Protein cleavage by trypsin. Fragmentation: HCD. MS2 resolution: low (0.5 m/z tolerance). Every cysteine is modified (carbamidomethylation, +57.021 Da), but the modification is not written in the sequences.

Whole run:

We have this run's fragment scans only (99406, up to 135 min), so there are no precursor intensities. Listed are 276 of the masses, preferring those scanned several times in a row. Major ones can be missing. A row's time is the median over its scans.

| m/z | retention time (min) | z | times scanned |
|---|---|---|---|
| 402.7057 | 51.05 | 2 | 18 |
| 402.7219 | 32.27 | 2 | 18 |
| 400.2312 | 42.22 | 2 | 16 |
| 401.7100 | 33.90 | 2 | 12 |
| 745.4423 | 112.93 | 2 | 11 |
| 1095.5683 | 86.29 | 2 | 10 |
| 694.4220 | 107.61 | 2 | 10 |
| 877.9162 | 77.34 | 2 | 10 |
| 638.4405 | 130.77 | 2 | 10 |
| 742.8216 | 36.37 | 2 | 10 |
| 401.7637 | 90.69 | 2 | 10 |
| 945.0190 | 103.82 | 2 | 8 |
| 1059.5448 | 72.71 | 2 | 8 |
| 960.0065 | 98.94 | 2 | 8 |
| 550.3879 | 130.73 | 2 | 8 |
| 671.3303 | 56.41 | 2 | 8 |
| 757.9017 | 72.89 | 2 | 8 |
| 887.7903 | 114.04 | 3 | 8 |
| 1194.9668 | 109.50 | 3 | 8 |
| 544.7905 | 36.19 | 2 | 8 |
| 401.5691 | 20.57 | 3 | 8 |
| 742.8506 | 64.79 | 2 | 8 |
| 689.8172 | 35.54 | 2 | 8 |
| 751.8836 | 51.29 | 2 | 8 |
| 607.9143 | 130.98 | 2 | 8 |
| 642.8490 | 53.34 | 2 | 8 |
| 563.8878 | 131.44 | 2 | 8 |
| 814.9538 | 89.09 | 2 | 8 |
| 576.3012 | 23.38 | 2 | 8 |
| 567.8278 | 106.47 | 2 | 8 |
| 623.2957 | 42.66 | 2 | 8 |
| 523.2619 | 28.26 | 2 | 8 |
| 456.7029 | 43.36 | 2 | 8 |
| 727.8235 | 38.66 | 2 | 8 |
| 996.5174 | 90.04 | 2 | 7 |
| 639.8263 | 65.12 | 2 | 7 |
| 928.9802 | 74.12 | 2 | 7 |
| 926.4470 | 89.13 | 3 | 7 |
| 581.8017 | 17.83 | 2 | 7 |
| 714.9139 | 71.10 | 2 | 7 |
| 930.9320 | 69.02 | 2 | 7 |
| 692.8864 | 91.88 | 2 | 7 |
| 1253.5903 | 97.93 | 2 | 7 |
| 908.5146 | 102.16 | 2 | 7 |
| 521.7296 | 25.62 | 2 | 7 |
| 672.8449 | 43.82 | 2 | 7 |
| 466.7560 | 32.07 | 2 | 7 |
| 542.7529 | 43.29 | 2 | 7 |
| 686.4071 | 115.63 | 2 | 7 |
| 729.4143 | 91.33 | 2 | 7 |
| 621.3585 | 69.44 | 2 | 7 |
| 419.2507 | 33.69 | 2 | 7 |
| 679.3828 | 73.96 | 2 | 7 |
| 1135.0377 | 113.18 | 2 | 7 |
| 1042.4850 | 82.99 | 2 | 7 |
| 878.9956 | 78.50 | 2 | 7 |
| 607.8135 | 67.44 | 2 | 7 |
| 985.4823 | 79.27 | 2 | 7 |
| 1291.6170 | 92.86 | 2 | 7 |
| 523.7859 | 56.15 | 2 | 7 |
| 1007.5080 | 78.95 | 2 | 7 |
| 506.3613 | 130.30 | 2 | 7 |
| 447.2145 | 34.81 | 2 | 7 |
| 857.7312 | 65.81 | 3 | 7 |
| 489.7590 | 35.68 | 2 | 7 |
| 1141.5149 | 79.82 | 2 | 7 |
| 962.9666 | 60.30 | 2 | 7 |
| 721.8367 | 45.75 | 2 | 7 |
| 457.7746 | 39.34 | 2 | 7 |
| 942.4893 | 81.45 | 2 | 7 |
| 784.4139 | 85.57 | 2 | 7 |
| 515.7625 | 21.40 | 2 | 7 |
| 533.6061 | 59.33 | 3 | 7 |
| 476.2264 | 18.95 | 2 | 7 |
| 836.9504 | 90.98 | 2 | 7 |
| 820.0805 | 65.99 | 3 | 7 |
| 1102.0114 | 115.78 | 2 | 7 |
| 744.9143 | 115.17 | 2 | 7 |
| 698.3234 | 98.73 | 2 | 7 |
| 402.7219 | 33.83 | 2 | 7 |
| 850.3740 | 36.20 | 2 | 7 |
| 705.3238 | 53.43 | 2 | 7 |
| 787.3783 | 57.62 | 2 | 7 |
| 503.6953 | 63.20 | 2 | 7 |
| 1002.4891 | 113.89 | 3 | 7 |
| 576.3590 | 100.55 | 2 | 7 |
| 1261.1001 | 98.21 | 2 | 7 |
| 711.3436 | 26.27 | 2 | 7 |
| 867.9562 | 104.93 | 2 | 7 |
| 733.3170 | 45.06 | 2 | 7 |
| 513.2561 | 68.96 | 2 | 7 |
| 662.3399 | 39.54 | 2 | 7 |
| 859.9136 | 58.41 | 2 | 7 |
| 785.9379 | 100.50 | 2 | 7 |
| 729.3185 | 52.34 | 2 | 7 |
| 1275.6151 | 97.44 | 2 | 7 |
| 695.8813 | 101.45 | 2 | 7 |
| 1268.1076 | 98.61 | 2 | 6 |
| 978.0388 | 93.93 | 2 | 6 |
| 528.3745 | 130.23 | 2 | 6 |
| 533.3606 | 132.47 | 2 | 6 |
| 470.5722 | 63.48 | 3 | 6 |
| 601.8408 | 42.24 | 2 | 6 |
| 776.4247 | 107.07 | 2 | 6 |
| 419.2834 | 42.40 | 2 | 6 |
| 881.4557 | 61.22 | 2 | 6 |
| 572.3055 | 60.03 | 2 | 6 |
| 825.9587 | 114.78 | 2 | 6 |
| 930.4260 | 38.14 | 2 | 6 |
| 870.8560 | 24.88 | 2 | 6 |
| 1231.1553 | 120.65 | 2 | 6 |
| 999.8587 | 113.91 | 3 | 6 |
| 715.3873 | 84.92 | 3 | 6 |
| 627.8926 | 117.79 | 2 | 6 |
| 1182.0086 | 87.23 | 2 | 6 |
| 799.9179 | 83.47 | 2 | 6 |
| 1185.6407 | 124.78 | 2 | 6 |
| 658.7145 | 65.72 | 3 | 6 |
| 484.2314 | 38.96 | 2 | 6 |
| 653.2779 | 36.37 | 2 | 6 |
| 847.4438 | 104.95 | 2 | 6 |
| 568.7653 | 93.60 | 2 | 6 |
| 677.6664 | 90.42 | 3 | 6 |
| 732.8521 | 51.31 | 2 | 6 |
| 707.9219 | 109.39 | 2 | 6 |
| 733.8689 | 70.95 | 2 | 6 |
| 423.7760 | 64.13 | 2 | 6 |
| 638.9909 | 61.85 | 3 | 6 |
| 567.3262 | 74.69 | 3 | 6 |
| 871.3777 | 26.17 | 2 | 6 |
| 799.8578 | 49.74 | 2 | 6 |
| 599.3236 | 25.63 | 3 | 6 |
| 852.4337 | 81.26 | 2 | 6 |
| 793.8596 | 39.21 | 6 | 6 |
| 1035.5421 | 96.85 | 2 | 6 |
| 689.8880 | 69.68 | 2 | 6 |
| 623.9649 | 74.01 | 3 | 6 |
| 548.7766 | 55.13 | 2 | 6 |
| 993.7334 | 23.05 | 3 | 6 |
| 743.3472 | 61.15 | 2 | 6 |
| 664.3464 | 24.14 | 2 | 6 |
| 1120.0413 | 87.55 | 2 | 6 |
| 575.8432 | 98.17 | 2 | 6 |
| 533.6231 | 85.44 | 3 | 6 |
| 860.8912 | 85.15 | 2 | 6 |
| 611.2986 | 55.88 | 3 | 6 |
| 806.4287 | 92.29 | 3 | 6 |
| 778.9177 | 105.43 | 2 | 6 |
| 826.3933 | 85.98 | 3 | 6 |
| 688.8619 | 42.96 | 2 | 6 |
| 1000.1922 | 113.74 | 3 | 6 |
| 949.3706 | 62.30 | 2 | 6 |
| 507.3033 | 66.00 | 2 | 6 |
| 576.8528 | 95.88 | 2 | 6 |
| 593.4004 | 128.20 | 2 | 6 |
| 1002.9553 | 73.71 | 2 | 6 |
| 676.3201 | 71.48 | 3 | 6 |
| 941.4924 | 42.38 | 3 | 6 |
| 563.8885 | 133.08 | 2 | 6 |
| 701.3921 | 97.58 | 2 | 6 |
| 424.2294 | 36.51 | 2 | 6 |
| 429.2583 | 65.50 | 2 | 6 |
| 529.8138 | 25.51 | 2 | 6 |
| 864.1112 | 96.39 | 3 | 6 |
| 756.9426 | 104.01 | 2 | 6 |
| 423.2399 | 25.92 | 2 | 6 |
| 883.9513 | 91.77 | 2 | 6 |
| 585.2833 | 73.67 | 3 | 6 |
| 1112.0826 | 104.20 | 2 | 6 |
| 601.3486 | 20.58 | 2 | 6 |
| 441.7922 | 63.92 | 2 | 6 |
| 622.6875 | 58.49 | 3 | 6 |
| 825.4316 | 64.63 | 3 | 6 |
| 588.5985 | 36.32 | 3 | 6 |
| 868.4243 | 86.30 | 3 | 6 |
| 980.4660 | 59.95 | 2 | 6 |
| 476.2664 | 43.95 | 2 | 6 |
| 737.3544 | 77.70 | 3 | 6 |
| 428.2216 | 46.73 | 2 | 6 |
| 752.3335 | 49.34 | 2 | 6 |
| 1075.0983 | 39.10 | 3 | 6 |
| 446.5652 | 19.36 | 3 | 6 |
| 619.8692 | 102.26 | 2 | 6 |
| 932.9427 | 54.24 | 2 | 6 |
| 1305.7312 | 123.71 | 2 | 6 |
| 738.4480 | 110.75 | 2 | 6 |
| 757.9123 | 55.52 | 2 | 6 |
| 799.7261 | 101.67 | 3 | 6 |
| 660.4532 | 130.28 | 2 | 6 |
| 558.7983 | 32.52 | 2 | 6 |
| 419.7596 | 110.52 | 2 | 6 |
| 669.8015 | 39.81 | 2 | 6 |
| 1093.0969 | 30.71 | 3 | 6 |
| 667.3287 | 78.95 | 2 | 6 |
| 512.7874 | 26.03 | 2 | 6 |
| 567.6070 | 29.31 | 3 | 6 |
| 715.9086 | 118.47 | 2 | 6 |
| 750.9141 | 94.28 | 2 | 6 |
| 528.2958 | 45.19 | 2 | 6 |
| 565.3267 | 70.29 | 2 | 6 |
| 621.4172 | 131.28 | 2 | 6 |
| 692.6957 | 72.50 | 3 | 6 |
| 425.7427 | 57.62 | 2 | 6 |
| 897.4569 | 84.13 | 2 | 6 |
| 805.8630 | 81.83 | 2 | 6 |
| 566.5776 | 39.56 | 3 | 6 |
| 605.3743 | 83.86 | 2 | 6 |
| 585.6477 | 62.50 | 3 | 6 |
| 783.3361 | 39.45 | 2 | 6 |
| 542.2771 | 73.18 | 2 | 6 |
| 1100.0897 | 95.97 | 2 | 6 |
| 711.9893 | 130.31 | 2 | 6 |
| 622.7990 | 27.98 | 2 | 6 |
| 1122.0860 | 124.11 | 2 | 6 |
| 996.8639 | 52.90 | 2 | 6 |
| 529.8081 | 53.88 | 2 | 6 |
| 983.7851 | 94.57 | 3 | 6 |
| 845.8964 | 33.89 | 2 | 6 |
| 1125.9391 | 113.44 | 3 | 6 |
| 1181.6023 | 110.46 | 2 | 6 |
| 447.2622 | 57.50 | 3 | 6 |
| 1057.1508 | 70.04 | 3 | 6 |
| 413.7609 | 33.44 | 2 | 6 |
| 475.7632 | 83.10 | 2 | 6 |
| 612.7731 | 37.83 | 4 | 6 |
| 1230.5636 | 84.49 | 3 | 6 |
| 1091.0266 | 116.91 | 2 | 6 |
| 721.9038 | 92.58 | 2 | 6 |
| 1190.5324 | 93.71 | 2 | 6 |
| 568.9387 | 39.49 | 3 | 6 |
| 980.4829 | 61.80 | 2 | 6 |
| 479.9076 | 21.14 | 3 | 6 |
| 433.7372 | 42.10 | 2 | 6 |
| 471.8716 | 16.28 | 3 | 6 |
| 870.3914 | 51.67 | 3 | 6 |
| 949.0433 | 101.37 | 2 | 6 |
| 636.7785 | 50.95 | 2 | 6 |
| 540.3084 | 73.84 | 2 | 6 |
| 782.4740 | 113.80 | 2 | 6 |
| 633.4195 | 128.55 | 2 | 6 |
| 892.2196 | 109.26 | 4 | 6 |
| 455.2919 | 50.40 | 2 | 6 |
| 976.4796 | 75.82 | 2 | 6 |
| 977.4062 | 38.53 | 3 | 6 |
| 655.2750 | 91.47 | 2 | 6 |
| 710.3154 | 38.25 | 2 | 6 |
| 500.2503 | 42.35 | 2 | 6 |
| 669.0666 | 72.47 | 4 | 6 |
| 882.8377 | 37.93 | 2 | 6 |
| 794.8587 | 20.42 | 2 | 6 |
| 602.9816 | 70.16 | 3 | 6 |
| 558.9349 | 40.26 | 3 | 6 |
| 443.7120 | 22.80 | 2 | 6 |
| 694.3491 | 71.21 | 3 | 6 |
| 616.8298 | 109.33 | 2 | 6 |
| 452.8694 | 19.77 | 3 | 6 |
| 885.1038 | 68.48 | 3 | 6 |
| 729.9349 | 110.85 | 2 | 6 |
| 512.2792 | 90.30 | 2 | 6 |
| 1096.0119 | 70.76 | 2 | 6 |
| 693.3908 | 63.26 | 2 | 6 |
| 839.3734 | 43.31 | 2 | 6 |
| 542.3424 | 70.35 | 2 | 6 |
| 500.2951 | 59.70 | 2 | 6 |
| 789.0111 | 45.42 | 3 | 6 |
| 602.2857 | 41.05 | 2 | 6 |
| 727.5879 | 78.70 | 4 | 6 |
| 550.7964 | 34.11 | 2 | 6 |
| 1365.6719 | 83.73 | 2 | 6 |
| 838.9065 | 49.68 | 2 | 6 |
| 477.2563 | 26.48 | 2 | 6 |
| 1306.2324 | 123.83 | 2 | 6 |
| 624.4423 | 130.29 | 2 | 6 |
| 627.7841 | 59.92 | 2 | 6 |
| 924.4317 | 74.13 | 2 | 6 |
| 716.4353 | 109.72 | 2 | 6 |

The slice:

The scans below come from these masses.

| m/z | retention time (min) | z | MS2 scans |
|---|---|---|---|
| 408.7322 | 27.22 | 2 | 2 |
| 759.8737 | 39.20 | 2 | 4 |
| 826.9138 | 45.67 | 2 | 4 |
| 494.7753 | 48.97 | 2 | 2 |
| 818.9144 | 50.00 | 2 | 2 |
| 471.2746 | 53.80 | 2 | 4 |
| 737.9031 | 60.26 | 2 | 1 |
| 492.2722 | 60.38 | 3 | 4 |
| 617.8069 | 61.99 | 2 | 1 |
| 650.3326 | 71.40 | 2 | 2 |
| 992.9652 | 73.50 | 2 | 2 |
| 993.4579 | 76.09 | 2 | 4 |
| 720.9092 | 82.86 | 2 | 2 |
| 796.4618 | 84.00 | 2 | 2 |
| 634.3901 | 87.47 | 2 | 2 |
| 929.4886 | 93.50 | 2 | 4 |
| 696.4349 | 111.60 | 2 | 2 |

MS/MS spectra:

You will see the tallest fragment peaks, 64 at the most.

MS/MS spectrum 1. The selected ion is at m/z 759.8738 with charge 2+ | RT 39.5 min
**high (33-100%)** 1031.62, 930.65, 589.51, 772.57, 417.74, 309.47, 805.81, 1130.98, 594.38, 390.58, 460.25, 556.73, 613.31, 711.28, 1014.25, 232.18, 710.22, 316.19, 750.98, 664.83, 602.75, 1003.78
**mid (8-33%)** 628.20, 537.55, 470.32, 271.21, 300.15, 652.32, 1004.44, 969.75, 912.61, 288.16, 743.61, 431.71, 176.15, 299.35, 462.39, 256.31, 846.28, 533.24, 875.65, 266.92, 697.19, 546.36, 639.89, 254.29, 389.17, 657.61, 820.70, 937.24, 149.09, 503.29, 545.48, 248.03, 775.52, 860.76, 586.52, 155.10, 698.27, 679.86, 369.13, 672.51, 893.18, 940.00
Interpretation: ATTDVTGTPAVSADGR
P(correct): 90%
Fragment annotation:
y11	1031.62
y10	930.65
b6	589.51
y8	772.57
y12	1130.98
y2	232.18
parent-H2O^2	750.98
b5-H2O	470.32
y10-H2O	912.61
b3-H2O	256.31
b4	389.17
y6-H2O	586.52
b2-H2O	155.10

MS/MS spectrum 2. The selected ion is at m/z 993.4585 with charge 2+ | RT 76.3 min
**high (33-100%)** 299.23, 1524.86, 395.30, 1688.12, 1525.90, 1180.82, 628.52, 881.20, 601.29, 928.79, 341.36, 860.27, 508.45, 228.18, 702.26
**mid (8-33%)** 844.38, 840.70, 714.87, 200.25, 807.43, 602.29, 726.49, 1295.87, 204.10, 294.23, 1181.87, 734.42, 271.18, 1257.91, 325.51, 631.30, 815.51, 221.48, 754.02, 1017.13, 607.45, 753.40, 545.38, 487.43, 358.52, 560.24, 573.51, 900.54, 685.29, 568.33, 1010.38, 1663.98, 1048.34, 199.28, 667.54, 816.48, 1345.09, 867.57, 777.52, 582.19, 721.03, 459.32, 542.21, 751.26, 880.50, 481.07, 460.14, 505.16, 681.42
Interpretation: NLAYNDDAN[+0.9840]GQDSVITFK
P(correct): 70%
Alternative assignments: NLAYN[+0.9840]DDANGQDSVITFK (prob. 20%); NLAYNDDANGQ[+0.9840]DSVITFK (prob. 5%)
The peaks do not settle the modification site.
Fragment annotation, taking the likeliest candidate:
b3	299.23
y14	1524.86
y3	395.30
y15	1688.12
y14 13C	1525.90
y11	1180.82
y4	508.45
b2	228.18
y15^2	844.38
a2	200.25
y12	1295.87
y2	294.23
y11 13C	1181.87
a3	271.18
y14-H2O^2	754.02
y5	607.45

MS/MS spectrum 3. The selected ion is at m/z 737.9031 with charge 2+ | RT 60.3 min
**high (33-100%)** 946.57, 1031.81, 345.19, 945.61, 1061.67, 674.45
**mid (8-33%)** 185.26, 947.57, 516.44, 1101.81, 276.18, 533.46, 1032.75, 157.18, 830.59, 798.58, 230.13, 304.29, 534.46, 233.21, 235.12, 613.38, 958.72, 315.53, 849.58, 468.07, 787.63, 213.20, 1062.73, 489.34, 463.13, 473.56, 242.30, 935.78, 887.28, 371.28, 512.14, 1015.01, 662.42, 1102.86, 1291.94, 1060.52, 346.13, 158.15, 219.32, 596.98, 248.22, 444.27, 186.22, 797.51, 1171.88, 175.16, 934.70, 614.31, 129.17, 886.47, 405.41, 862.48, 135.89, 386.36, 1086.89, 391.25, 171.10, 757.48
Interpretation: GSDIAPHALPVLER
P(correct): 98%
Fragment annotation:
y9	1031.81
a4	345.19
y4	516.44
y9 13C	1032.75
y1-H2O	157.18
y2	304.29
y5	613.38
y8^2	468.07
b3-H2O	242.30
b5	444.27
y7	797.51
b12	1171.88
y1	175.16
y8	934.70
b9	862.48

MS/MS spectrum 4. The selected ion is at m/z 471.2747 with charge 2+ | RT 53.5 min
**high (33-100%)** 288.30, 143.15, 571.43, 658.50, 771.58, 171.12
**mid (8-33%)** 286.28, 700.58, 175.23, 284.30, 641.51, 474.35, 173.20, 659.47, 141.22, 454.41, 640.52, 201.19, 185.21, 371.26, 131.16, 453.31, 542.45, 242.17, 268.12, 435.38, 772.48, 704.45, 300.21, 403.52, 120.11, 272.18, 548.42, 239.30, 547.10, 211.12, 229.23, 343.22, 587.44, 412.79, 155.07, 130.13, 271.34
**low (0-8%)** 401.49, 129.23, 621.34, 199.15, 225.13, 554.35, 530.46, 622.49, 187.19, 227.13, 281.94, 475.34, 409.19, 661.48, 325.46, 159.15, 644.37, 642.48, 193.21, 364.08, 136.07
Interpretation: AVLSPADLR
P(correct): 99%
Fragment annotation:
y2	288.30
a2	143.15
y5	571.43
y6	658.50
y7	771.58
b2	171.12
y5^2	286.28
y1	175.23
b3	284.30
y4	474.35
y6 13C	659.47
b4	371.26
y7 13C	772.48
y5-NH3	554.35
y4 13C	475.34

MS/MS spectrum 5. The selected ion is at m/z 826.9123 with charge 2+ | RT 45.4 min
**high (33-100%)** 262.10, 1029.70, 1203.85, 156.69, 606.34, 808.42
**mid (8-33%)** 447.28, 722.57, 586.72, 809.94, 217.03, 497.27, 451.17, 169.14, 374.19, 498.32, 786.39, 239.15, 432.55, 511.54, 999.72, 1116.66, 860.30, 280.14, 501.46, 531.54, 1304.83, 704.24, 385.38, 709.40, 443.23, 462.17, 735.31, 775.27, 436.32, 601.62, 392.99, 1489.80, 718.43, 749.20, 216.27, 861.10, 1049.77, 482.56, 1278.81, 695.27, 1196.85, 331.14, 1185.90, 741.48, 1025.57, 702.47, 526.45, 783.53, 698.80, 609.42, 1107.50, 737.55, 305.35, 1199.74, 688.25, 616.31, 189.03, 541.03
Interpretation: M[+15.9949]NSTSSPTIAVTAATGK
P(correct): 99%
Fragment annotation:
b2	262.10
y11	1029.70
y13	1203.85
b6-H2O	606.34
y5	447.28
y12	1116.66
y14	1304.83
b7-NH3	704.24
b16-NH3	1489.80
y8	718.43
b3-H2O	331.14
y3	305.35

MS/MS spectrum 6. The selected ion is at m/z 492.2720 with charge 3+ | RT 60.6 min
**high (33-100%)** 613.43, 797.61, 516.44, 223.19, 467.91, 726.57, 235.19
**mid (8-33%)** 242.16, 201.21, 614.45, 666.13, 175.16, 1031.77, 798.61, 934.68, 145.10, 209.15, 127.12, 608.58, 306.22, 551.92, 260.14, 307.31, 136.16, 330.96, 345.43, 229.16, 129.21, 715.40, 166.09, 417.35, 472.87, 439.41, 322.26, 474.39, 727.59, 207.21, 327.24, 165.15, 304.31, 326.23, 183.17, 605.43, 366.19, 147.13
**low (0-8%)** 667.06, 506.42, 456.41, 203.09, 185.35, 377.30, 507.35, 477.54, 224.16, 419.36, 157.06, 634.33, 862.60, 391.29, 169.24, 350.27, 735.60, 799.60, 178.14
The same neutral mass as scan 3, in a different charge state and at about the same time. The peaks in common include that scan's y1, y2, y4, y5, y7, y8, y8^2 and y9.
Interpretation: GSDIAPHALPVLER
P(correct): 99%
Fragment annotation:
y5	613.43
y7	797.61
y4	516.44
y8^2	467.91
y6	726.57
b3-H2O	242.16
y5 13C	614.45
y12^2	666.13
y1	175.16
y9	1031.77
y7 13C	798.61
y8	934.68
b2	145.10
b2-H2O	127.12
y11^2	608.58
y10^2	551.92
b3	260.14
b7-H2O^2	330.96
y3	417.35
y6 13C	727.59
y2	304.31
b9	862.60

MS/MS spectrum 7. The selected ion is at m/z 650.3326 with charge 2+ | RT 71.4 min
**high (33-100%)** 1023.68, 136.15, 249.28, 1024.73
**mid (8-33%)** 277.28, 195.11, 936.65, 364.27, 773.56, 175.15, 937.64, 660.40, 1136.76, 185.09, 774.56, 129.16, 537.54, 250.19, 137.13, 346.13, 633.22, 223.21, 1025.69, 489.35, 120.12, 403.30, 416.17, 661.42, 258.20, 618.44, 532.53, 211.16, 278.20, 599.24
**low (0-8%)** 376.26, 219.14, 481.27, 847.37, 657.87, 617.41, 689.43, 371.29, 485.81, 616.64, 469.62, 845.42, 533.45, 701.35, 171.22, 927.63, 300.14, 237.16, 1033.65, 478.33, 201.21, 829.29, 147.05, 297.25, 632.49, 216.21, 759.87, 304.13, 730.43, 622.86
Interpretation: YLSYLQEVER
P(correct): 99%
Fragment annotation:
y8	1023.68
a2	249.28
y8 13C	1024.73
b2	277.28
y7	936.65
b3	364.27
y6	773.56
y1	175.15
y5	660.40
y9	1136.76
y3	403.30
y5 13C	661.42
y4	532.53

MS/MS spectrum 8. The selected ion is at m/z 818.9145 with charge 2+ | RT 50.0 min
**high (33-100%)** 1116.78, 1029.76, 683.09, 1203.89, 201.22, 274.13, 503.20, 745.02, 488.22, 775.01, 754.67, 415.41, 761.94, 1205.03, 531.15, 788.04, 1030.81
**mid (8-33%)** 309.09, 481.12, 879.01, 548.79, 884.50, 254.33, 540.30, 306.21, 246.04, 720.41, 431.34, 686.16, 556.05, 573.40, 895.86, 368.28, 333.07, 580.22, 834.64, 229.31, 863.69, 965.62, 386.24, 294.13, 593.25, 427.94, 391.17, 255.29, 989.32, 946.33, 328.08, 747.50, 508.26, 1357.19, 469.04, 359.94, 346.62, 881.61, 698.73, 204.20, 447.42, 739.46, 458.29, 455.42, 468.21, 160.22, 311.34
Against scan 5, this peptide measures about 16.00 Da lighter. Recurring here: scan 5's y5, y11, y12 and y13. Moved by the same mass: scan 5's b2 to 246.04.
Interpretation: MNSTSSPTIAVTAATGK
P(correct): 99%
Fragment annotation:
y12	1116.78
y11	1029.76
y13	1203.89
y13 13C	1205.03
y11 13C	1030.81
b2	246.04
b3	333.07
b2-NH3	229.31
y8^2	359.94
y2	204.20
y5	447.42

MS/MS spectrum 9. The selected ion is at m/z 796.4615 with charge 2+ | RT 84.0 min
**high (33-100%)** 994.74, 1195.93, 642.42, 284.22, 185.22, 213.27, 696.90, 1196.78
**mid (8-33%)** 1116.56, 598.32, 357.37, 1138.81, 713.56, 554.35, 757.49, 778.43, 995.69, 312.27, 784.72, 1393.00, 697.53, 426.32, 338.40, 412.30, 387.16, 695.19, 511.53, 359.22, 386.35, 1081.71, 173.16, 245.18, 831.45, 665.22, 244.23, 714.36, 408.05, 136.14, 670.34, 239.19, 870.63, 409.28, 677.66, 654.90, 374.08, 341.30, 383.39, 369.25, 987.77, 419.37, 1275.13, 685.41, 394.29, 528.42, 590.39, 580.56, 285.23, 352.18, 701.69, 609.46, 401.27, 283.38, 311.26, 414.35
Interpretation: LVALGGSPLAAPADLAR
P(correct): 99%
Fragment annotation:
y10	994.74
y13	1195.93
y6	642.42
b3	284.22
a2	185.22
b2	213.27
y13 13C	1196.78
y12	1138.81
y7	713.56
y10 13C	995.69
y8	784.72
a5	426.32
b6	511.53
y3	359.22
y11	1081.71
b8-H2O	677.66
y3-H2O	341.30
y5-NH3	528.42
b7-H2O	580.56

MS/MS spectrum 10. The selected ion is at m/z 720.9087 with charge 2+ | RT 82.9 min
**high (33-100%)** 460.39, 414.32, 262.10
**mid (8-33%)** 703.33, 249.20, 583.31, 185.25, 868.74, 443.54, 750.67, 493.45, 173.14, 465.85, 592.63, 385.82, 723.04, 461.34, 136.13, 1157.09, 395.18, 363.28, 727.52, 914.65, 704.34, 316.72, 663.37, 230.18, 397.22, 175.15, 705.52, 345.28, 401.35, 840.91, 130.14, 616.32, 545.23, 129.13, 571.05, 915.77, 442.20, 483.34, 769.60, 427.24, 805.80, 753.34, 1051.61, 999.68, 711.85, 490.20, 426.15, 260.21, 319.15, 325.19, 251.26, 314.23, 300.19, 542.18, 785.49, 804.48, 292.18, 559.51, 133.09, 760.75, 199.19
Interpretation: YLHLLEVIPTDK
P(correct): 99%
Fragment annotation:
y4	460.39
b3	414.32
y2	262.10
a2	249.20
b7	868.74
y4 13C	461.34
y3	363.28
y8	914.65
y3-H2O	345.28
y7^2	401.35
y1-NH3	130.14
b6	769.60
parent-H2O^2	711.85

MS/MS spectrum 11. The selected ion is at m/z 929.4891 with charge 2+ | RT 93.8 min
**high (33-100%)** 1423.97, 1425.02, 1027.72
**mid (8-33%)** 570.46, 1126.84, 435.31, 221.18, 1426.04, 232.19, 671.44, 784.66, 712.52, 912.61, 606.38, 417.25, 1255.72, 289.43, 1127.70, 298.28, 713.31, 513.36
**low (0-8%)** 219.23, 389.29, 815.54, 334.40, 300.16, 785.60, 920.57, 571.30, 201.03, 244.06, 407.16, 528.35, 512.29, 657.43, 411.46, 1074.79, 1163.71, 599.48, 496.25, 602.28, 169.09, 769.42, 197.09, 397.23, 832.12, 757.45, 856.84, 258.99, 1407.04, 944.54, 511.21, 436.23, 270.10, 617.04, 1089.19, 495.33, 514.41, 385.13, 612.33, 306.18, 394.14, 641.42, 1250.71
Interpretation: YGLTPAEVDQLTGPALGR
P(correct): 99%
Fragment annotation:
y14	1423.97
y14 13C	1425.02
y10	1027.72
y6	570.46
y11	1126.84
b4	435.31
b2	221.18
y2	232.19
y7	671.44
y8	784.66
y14^2	712.52
y9	912.61
b4-H2O	417.25
y12	1255.72
y11 13C	1127.70
y5	513.36
b3	334.40
y8 13C	785.60
parent-H2O^2	920.57
y6 13C	571.30
b4 13C	436.23
y5-H2O	495.33
a3	306.18

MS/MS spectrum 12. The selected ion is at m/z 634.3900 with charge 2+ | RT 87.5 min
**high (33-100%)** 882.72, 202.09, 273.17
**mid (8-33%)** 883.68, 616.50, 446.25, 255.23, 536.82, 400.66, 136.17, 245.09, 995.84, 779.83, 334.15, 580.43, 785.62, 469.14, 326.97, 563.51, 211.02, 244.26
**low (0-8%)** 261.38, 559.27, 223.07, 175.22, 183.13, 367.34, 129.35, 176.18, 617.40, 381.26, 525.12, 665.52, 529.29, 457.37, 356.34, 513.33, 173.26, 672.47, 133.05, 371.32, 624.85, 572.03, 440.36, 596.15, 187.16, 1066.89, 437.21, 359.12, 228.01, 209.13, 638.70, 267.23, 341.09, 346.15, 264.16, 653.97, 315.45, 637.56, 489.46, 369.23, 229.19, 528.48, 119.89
Interpretation: NSALPIIVLTAR
P(correct): 98%
Fragment annotation:
y8	882.72
b2	202.09
b3	273.17
y8 13C	883.68
b3-H2O	255.23
a3	245.09
y9	995.84
y7	785.62
y5	559.27
y1	175.22
y6	672.47
y10	1066.89
b4-NH3	369.23

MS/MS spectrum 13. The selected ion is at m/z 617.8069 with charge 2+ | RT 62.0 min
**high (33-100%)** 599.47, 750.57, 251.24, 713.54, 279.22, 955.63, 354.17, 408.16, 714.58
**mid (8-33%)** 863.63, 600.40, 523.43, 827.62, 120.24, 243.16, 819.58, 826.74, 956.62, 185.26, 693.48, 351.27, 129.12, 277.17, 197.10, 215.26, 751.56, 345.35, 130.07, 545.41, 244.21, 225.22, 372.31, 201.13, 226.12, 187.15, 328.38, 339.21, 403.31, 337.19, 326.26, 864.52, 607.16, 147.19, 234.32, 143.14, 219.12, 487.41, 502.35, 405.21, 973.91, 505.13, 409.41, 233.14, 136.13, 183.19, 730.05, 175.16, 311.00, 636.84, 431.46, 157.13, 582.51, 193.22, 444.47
Interpretation: ENQLGGLGDGFK
P(correct): 99%
Fragment annotation:
b6	599.47
y8	750.57
y9	863.63
b6 13C	600.40
y5	523.43
imm(F)	120.24
y7	693.48
y3	351.27
b2	244.21
b3	372.31
y9 13C	864.52
y1	147.19

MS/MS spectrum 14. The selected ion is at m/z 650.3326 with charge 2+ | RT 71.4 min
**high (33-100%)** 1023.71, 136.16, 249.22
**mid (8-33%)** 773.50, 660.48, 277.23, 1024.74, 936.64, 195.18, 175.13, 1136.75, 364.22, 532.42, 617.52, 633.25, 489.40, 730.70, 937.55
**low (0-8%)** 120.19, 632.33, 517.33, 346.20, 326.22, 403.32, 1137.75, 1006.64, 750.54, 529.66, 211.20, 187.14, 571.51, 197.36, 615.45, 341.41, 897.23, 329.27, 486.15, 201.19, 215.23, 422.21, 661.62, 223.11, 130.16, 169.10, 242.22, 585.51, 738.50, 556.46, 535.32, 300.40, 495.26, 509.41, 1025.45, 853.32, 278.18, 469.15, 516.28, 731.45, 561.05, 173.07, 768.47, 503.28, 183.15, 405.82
The same precursor as scan 7 and at about the same time. Recurring here: that scan's y1, y3, y4, y5, y6, y7, y8 and y9.
Interpretation: YLSYLQEVER
P(correct): 99%
Fragment annotation:
y8	1023.71
a2	249.22
y6	773.50
y5	660.48
b2	277.23
y8 13C	1024.74
y7	936.64
y1	175.13
y9	1136.75
b3	364.22
y4	532.42
y7 13C	937.55
b3-H2O	346.20
y3	403.32
y9 13C	1137.75
y8-NH3	1006.64
b6-H2O	750.54
y5 13C	661.62
b4-H2O	509.41
b6	768.47

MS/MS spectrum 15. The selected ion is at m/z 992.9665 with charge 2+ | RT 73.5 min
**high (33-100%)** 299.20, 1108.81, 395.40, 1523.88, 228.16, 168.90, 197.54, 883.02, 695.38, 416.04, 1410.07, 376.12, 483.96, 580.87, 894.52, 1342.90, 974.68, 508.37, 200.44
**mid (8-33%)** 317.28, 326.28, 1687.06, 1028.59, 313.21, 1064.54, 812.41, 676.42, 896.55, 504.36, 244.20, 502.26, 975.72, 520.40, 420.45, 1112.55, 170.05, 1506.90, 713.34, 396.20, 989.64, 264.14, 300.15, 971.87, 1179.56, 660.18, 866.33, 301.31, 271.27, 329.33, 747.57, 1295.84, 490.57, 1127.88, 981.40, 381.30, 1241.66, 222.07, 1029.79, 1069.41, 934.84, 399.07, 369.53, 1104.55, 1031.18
Interpretation: NLAYNDDANGQDSVITFK
P(correct): 90%
Fragment annotation:
b3	299.20
y10	1108.81
y3	395.40
y14	1523.88
b2	228.16
y13	1410.07
y4	508.37
a2	200.44
y15	1687.06
y6-H2O	676.42
y14-NH3	1506.90
y11	1179.56
a3	271.27
y4-H2O	490.57

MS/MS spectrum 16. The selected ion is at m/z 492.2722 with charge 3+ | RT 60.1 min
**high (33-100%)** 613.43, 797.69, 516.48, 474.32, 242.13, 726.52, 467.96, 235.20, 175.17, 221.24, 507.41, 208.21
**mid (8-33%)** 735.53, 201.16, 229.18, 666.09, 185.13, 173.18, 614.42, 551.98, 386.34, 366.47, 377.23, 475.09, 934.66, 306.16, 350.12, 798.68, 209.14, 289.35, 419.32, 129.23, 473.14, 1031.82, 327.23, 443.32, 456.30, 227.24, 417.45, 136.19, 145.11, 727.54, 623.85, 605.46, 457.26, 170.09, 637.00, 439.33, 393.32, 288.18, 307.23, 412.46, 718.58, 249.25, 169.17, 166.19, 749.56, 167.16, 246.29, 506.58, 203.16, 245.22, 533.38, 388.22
The same precursor as scan 6. The peaks in common include that scan's y5, y6, y7, y8, y8^2, y9, y10^2 and y12^2.
Interpretation: GSDIAPHALPVLER
P(correct): 99%
Fragment annotation:
y5	613.43
y7	797.69
y4 or y9^2	516.48
b3-H2O	242.13
y6	726.52
y8^2	467.96
y1	175.17
y12^2	666.09
y5 13C	614.42
y10^2	551.98
b8-H2O^2	366.47
y8	934.66
y7 13C	798.68
y9	1031.82
y3	417.45
b2	145.11
y6 13C	727.54
b8	749.56

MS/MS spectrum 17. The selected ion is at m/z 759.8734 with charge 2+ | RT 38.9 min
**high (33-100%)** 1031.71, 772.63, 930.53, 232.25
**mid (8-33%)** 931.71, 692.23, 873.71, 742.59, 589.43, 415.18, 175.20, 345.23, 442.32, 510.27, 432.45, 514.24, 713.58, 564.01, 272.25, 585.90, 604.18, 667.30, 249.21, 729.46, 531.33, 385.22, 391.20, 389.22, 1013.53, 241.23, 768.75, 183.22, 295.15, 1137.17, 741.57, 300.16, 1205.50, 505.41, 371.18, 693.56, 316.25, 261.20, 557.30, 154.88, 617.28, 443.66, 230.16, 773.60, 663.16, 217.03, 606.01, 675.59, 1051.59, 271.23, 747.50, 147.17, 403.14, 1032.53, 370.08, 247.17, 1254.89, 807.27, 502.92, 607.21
The same precursor as scan 1. Shared peaks include scan 1's b4, b6, y2, y8, y10 and y11.
Interpretation: ATTDVTGTPAVSADGR
P(correct): 99%
Fragment annotation:
y11	1031.71
y8	772.63
y10	930.53
y2	232.25
y10 13C	931.71
y9	873.71
b6	589.43
y1	175.20
y6	604.18
b8-H2O	729.46
b4	389.22
y5	505.41
b4-H2O	371.18
y8 13C	773.60
y7	675.59
b8	747.50
y11 13C	1032.53

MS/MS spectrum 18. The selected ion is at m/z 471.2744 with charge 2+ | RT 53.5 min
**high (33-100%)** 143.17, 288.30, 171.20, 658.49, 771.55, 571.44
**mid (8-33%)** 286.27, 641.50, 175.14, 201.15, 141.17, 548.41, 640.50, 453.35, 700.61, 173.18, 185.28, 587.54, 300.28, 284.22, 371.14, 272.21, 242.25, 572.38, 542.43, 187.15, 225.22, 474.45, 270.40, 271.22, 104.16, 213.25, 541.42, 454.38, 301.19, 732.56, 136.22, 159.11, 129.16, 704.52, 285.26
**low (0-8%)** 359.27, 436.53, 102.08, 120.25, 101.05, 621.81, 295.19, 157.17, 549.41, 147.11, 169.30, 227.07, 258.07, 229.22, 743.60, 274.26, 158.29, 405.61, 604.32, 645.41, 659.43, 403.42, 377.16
The same precursor as scan 4 and at about the same time. The peaks in common include that scan's b3, y1, y2, y4, y5, y5^2, y6 and y7.
Interpretation: AVLSPADLR
P(correct): 99%
Fragment annotation:
a2	143.17
y2	288.30
b2	171.20
y6	658.49
y7	771.55
y5	571.44
y5^2	286.27
y1	175.14
b3	284.22
y5 13C	572.38
y4	474.45
y1-H2O	157.17
y6 13C	659.43
y3	403.42

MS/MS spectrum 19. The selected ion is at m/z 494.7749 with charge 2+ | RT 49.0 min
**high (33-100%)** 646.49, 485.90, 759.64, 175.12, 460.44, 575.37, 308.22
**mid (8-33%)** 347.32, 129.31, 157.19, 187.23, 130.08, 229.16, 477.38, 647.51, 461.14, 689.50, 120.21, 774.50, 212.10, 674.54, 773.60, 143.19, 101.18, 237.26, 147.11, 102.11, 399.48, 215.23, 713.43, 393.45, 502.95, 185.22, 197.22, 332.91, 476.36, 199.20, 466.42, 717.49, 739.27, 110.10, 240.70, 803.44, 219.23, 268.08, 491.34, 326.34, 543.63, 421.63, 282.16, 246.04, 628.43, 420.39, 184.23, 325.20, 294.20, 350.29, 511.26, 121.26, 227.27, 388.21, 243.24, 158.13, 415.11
Interpretation: QTLADLTAR
P(correct): 99%
Fragment annotation:
y6	646.49
parent-H2O^2	485.90
y7	759.64
y1	175.12
y4	460.44
y5	575.37
y3	347.32
y1-H2O	157.19
y6 13C	647.51
b2-H2O	212.10
a1	101.18
b3-NH3	326.34
b3-H2O	325.20
b5-H2O	511.26

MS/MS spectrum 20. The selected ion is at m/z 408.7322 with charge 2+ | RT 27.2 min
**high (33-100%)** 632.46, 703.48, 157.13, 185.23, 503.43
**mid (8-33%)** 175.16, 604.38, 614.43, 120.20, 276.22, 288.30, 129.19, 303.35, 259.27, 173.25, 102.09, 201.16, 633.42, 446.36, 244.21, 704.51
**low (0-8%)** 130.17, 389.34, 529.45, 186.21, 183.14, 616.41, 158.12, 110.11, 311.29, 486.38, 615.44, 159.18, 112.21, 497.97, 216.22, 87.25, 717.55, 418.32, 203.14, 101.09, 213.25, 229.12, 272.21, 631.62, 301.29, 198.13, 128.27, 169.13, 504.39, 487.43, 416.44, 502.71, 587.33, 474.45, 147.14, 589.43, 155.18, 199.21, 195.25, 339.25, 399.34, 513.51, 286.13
Interpretation: LAEGGLTR
P(correct): 99%
Fragment annotation:
y6	632.46
y7	703.48
a2	157.13
b2	185.23
y5	503.43
y1	175.16
y6-H2O or a7	614.43
y2	276.22
y2-NH3	259.27
y6 13C	633.42
y4	446.36
y7 13C	704.51
y3	389.34
y5-NH3	486.38
y5 13C	504.39

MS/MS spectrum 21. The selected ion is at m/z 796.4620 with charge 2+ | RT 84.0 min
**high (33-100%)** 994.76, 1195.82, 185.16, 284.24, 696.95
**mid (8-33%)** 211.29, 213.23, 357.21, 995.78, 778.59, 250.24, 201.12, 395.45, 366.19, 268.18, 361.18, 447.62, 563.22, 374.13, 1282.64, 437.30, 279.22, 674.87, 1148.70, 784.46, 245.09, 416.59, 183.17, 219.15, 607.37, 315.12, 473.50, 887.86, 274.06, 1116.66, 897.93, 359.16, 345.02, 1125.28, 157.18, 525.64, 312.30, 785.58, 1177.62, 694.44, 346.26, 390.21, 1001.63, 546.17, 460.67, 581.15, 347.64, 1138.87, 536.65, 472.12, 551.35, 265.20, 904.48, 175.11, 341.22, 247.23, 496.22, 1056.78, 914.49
The same precursor as scan 9 and at about the same time. Shared peaks include that scan's b2, b3, y3, y8, y10 and y13.
Interpretation: LVALGGSPLAAPADLAR
P(correct): 99%
Fragment annotation:
y10	994.76
y13	1195.82
a2	185.16
b3	284.24
b2	213.23
y10 13C	995.78
y8	784.46
y3	359.16
y1-H2O	157.18
y1	175.11
y3-H2O	341.22

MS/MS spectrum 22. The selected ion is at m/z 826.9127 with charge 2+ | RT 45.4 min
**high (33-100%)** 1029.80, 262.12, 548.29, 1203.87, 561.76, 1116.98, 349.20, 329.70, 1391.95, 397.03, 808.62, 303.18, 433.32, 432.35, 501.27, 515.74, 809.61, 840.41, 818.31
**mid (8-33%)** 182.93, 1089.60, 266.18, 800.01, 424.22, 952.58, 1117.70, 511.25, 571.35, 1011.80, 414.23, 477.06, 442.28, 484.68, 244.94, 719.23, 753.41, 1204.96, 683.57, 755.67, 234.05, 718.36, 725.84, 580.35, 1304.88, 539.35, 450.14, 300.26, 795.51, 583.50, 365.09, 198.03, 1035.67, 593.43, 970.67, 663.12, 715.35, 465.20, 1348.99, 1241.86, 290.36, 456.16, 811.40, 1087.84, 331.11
The same precursor as scan 5 and at about the same time. The peaks in common include scan 5's b2, y8, y11, y12, y13 and y14.
Interpretation: M[+15.9949]NSTSSPTIAVTAATGK
P(correct): 99%
Fragment annotation:
y11	1029.80
b2	262.12
y6	548.29
y13	1203.87
y12	1116.98
b3	349.20
y15	1391.95
b4-NH3	433.32
b4-H2O	432.35
y11^2	515.74
parent-H2O^2	818.31
y11-H2O	1011.80
y13 13C	1204.96
y8	718.36
y14	1304.88
b4	450.14
b14	1348.99
b3-H2O	331.11

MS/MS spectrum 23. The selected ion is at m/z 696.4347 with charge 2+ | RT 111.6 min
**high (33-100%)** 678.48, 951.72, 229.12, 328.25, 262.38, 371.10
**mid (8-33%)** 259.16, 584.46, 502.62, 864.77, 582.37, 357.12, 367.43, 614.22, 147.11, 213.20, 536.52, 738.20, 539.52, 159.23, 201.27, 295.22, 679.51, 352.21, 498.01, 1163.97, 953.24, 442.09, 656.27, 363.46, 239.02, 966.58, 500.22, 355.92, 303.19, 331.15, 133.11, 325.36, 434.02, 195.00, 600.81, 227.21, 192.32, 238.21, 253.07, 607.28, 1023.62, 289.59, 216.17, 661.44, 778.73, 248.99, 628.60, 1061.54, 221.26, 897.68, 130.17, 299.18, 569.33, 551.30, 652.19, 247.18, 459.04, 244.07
Interpretation: DLVLSHILLGALK
P(correct): 99%
Fragment annotation:
y9	951.72
b2	229.12
b3	328.25
y8	864.77
y11^2	582.37
y1	147.11
a2	201.27
y11	1163.97
y3	331.15
b10	1061.54
y1-NH3	130.17

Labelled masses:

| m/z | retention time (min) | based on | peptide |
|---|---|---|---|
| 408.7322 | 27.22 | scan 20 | LAEGGLTR |
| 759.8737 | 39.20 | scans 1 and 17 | ATTDVTGTPAVSADGR |
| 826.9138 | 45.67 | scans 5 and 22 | M[+15.9949]NSTSSPTIAVTAATGK |
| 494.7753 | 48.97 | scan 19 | QTLADLTAR |
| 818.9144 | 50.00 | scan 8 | MNSTSSPTIAVTAATGK |
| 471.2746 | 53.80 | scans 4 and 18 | AVLSPADLR |
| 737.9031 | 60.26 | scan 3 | GSDIAPHALPVLER |
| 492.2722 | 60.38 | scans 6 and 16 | GSDIAPHALPVLER |
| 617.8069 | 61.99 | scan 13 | ENQLGGLGDGFK |
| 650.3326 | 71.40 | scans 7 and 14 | YLSYLQEVER |
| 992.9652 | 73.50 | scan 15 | NLAYNDDANGQDSVITFK |
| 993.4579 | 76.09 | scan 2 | NLAYNDDAN[+0.9840]GQDSVITFK (site uncertain) |
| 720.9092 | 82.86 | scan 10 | YLHLLEVIPTDK |
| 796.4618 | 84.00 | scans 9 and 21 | LVALGGSPLAAPADLAR |
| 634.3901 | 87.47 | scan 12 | NSALPIIVLTAR |
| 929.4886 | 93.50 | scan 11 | YGLTPAEVDQLTGPALGR |
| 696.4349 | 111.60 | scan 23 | DLVLSHILLGALK |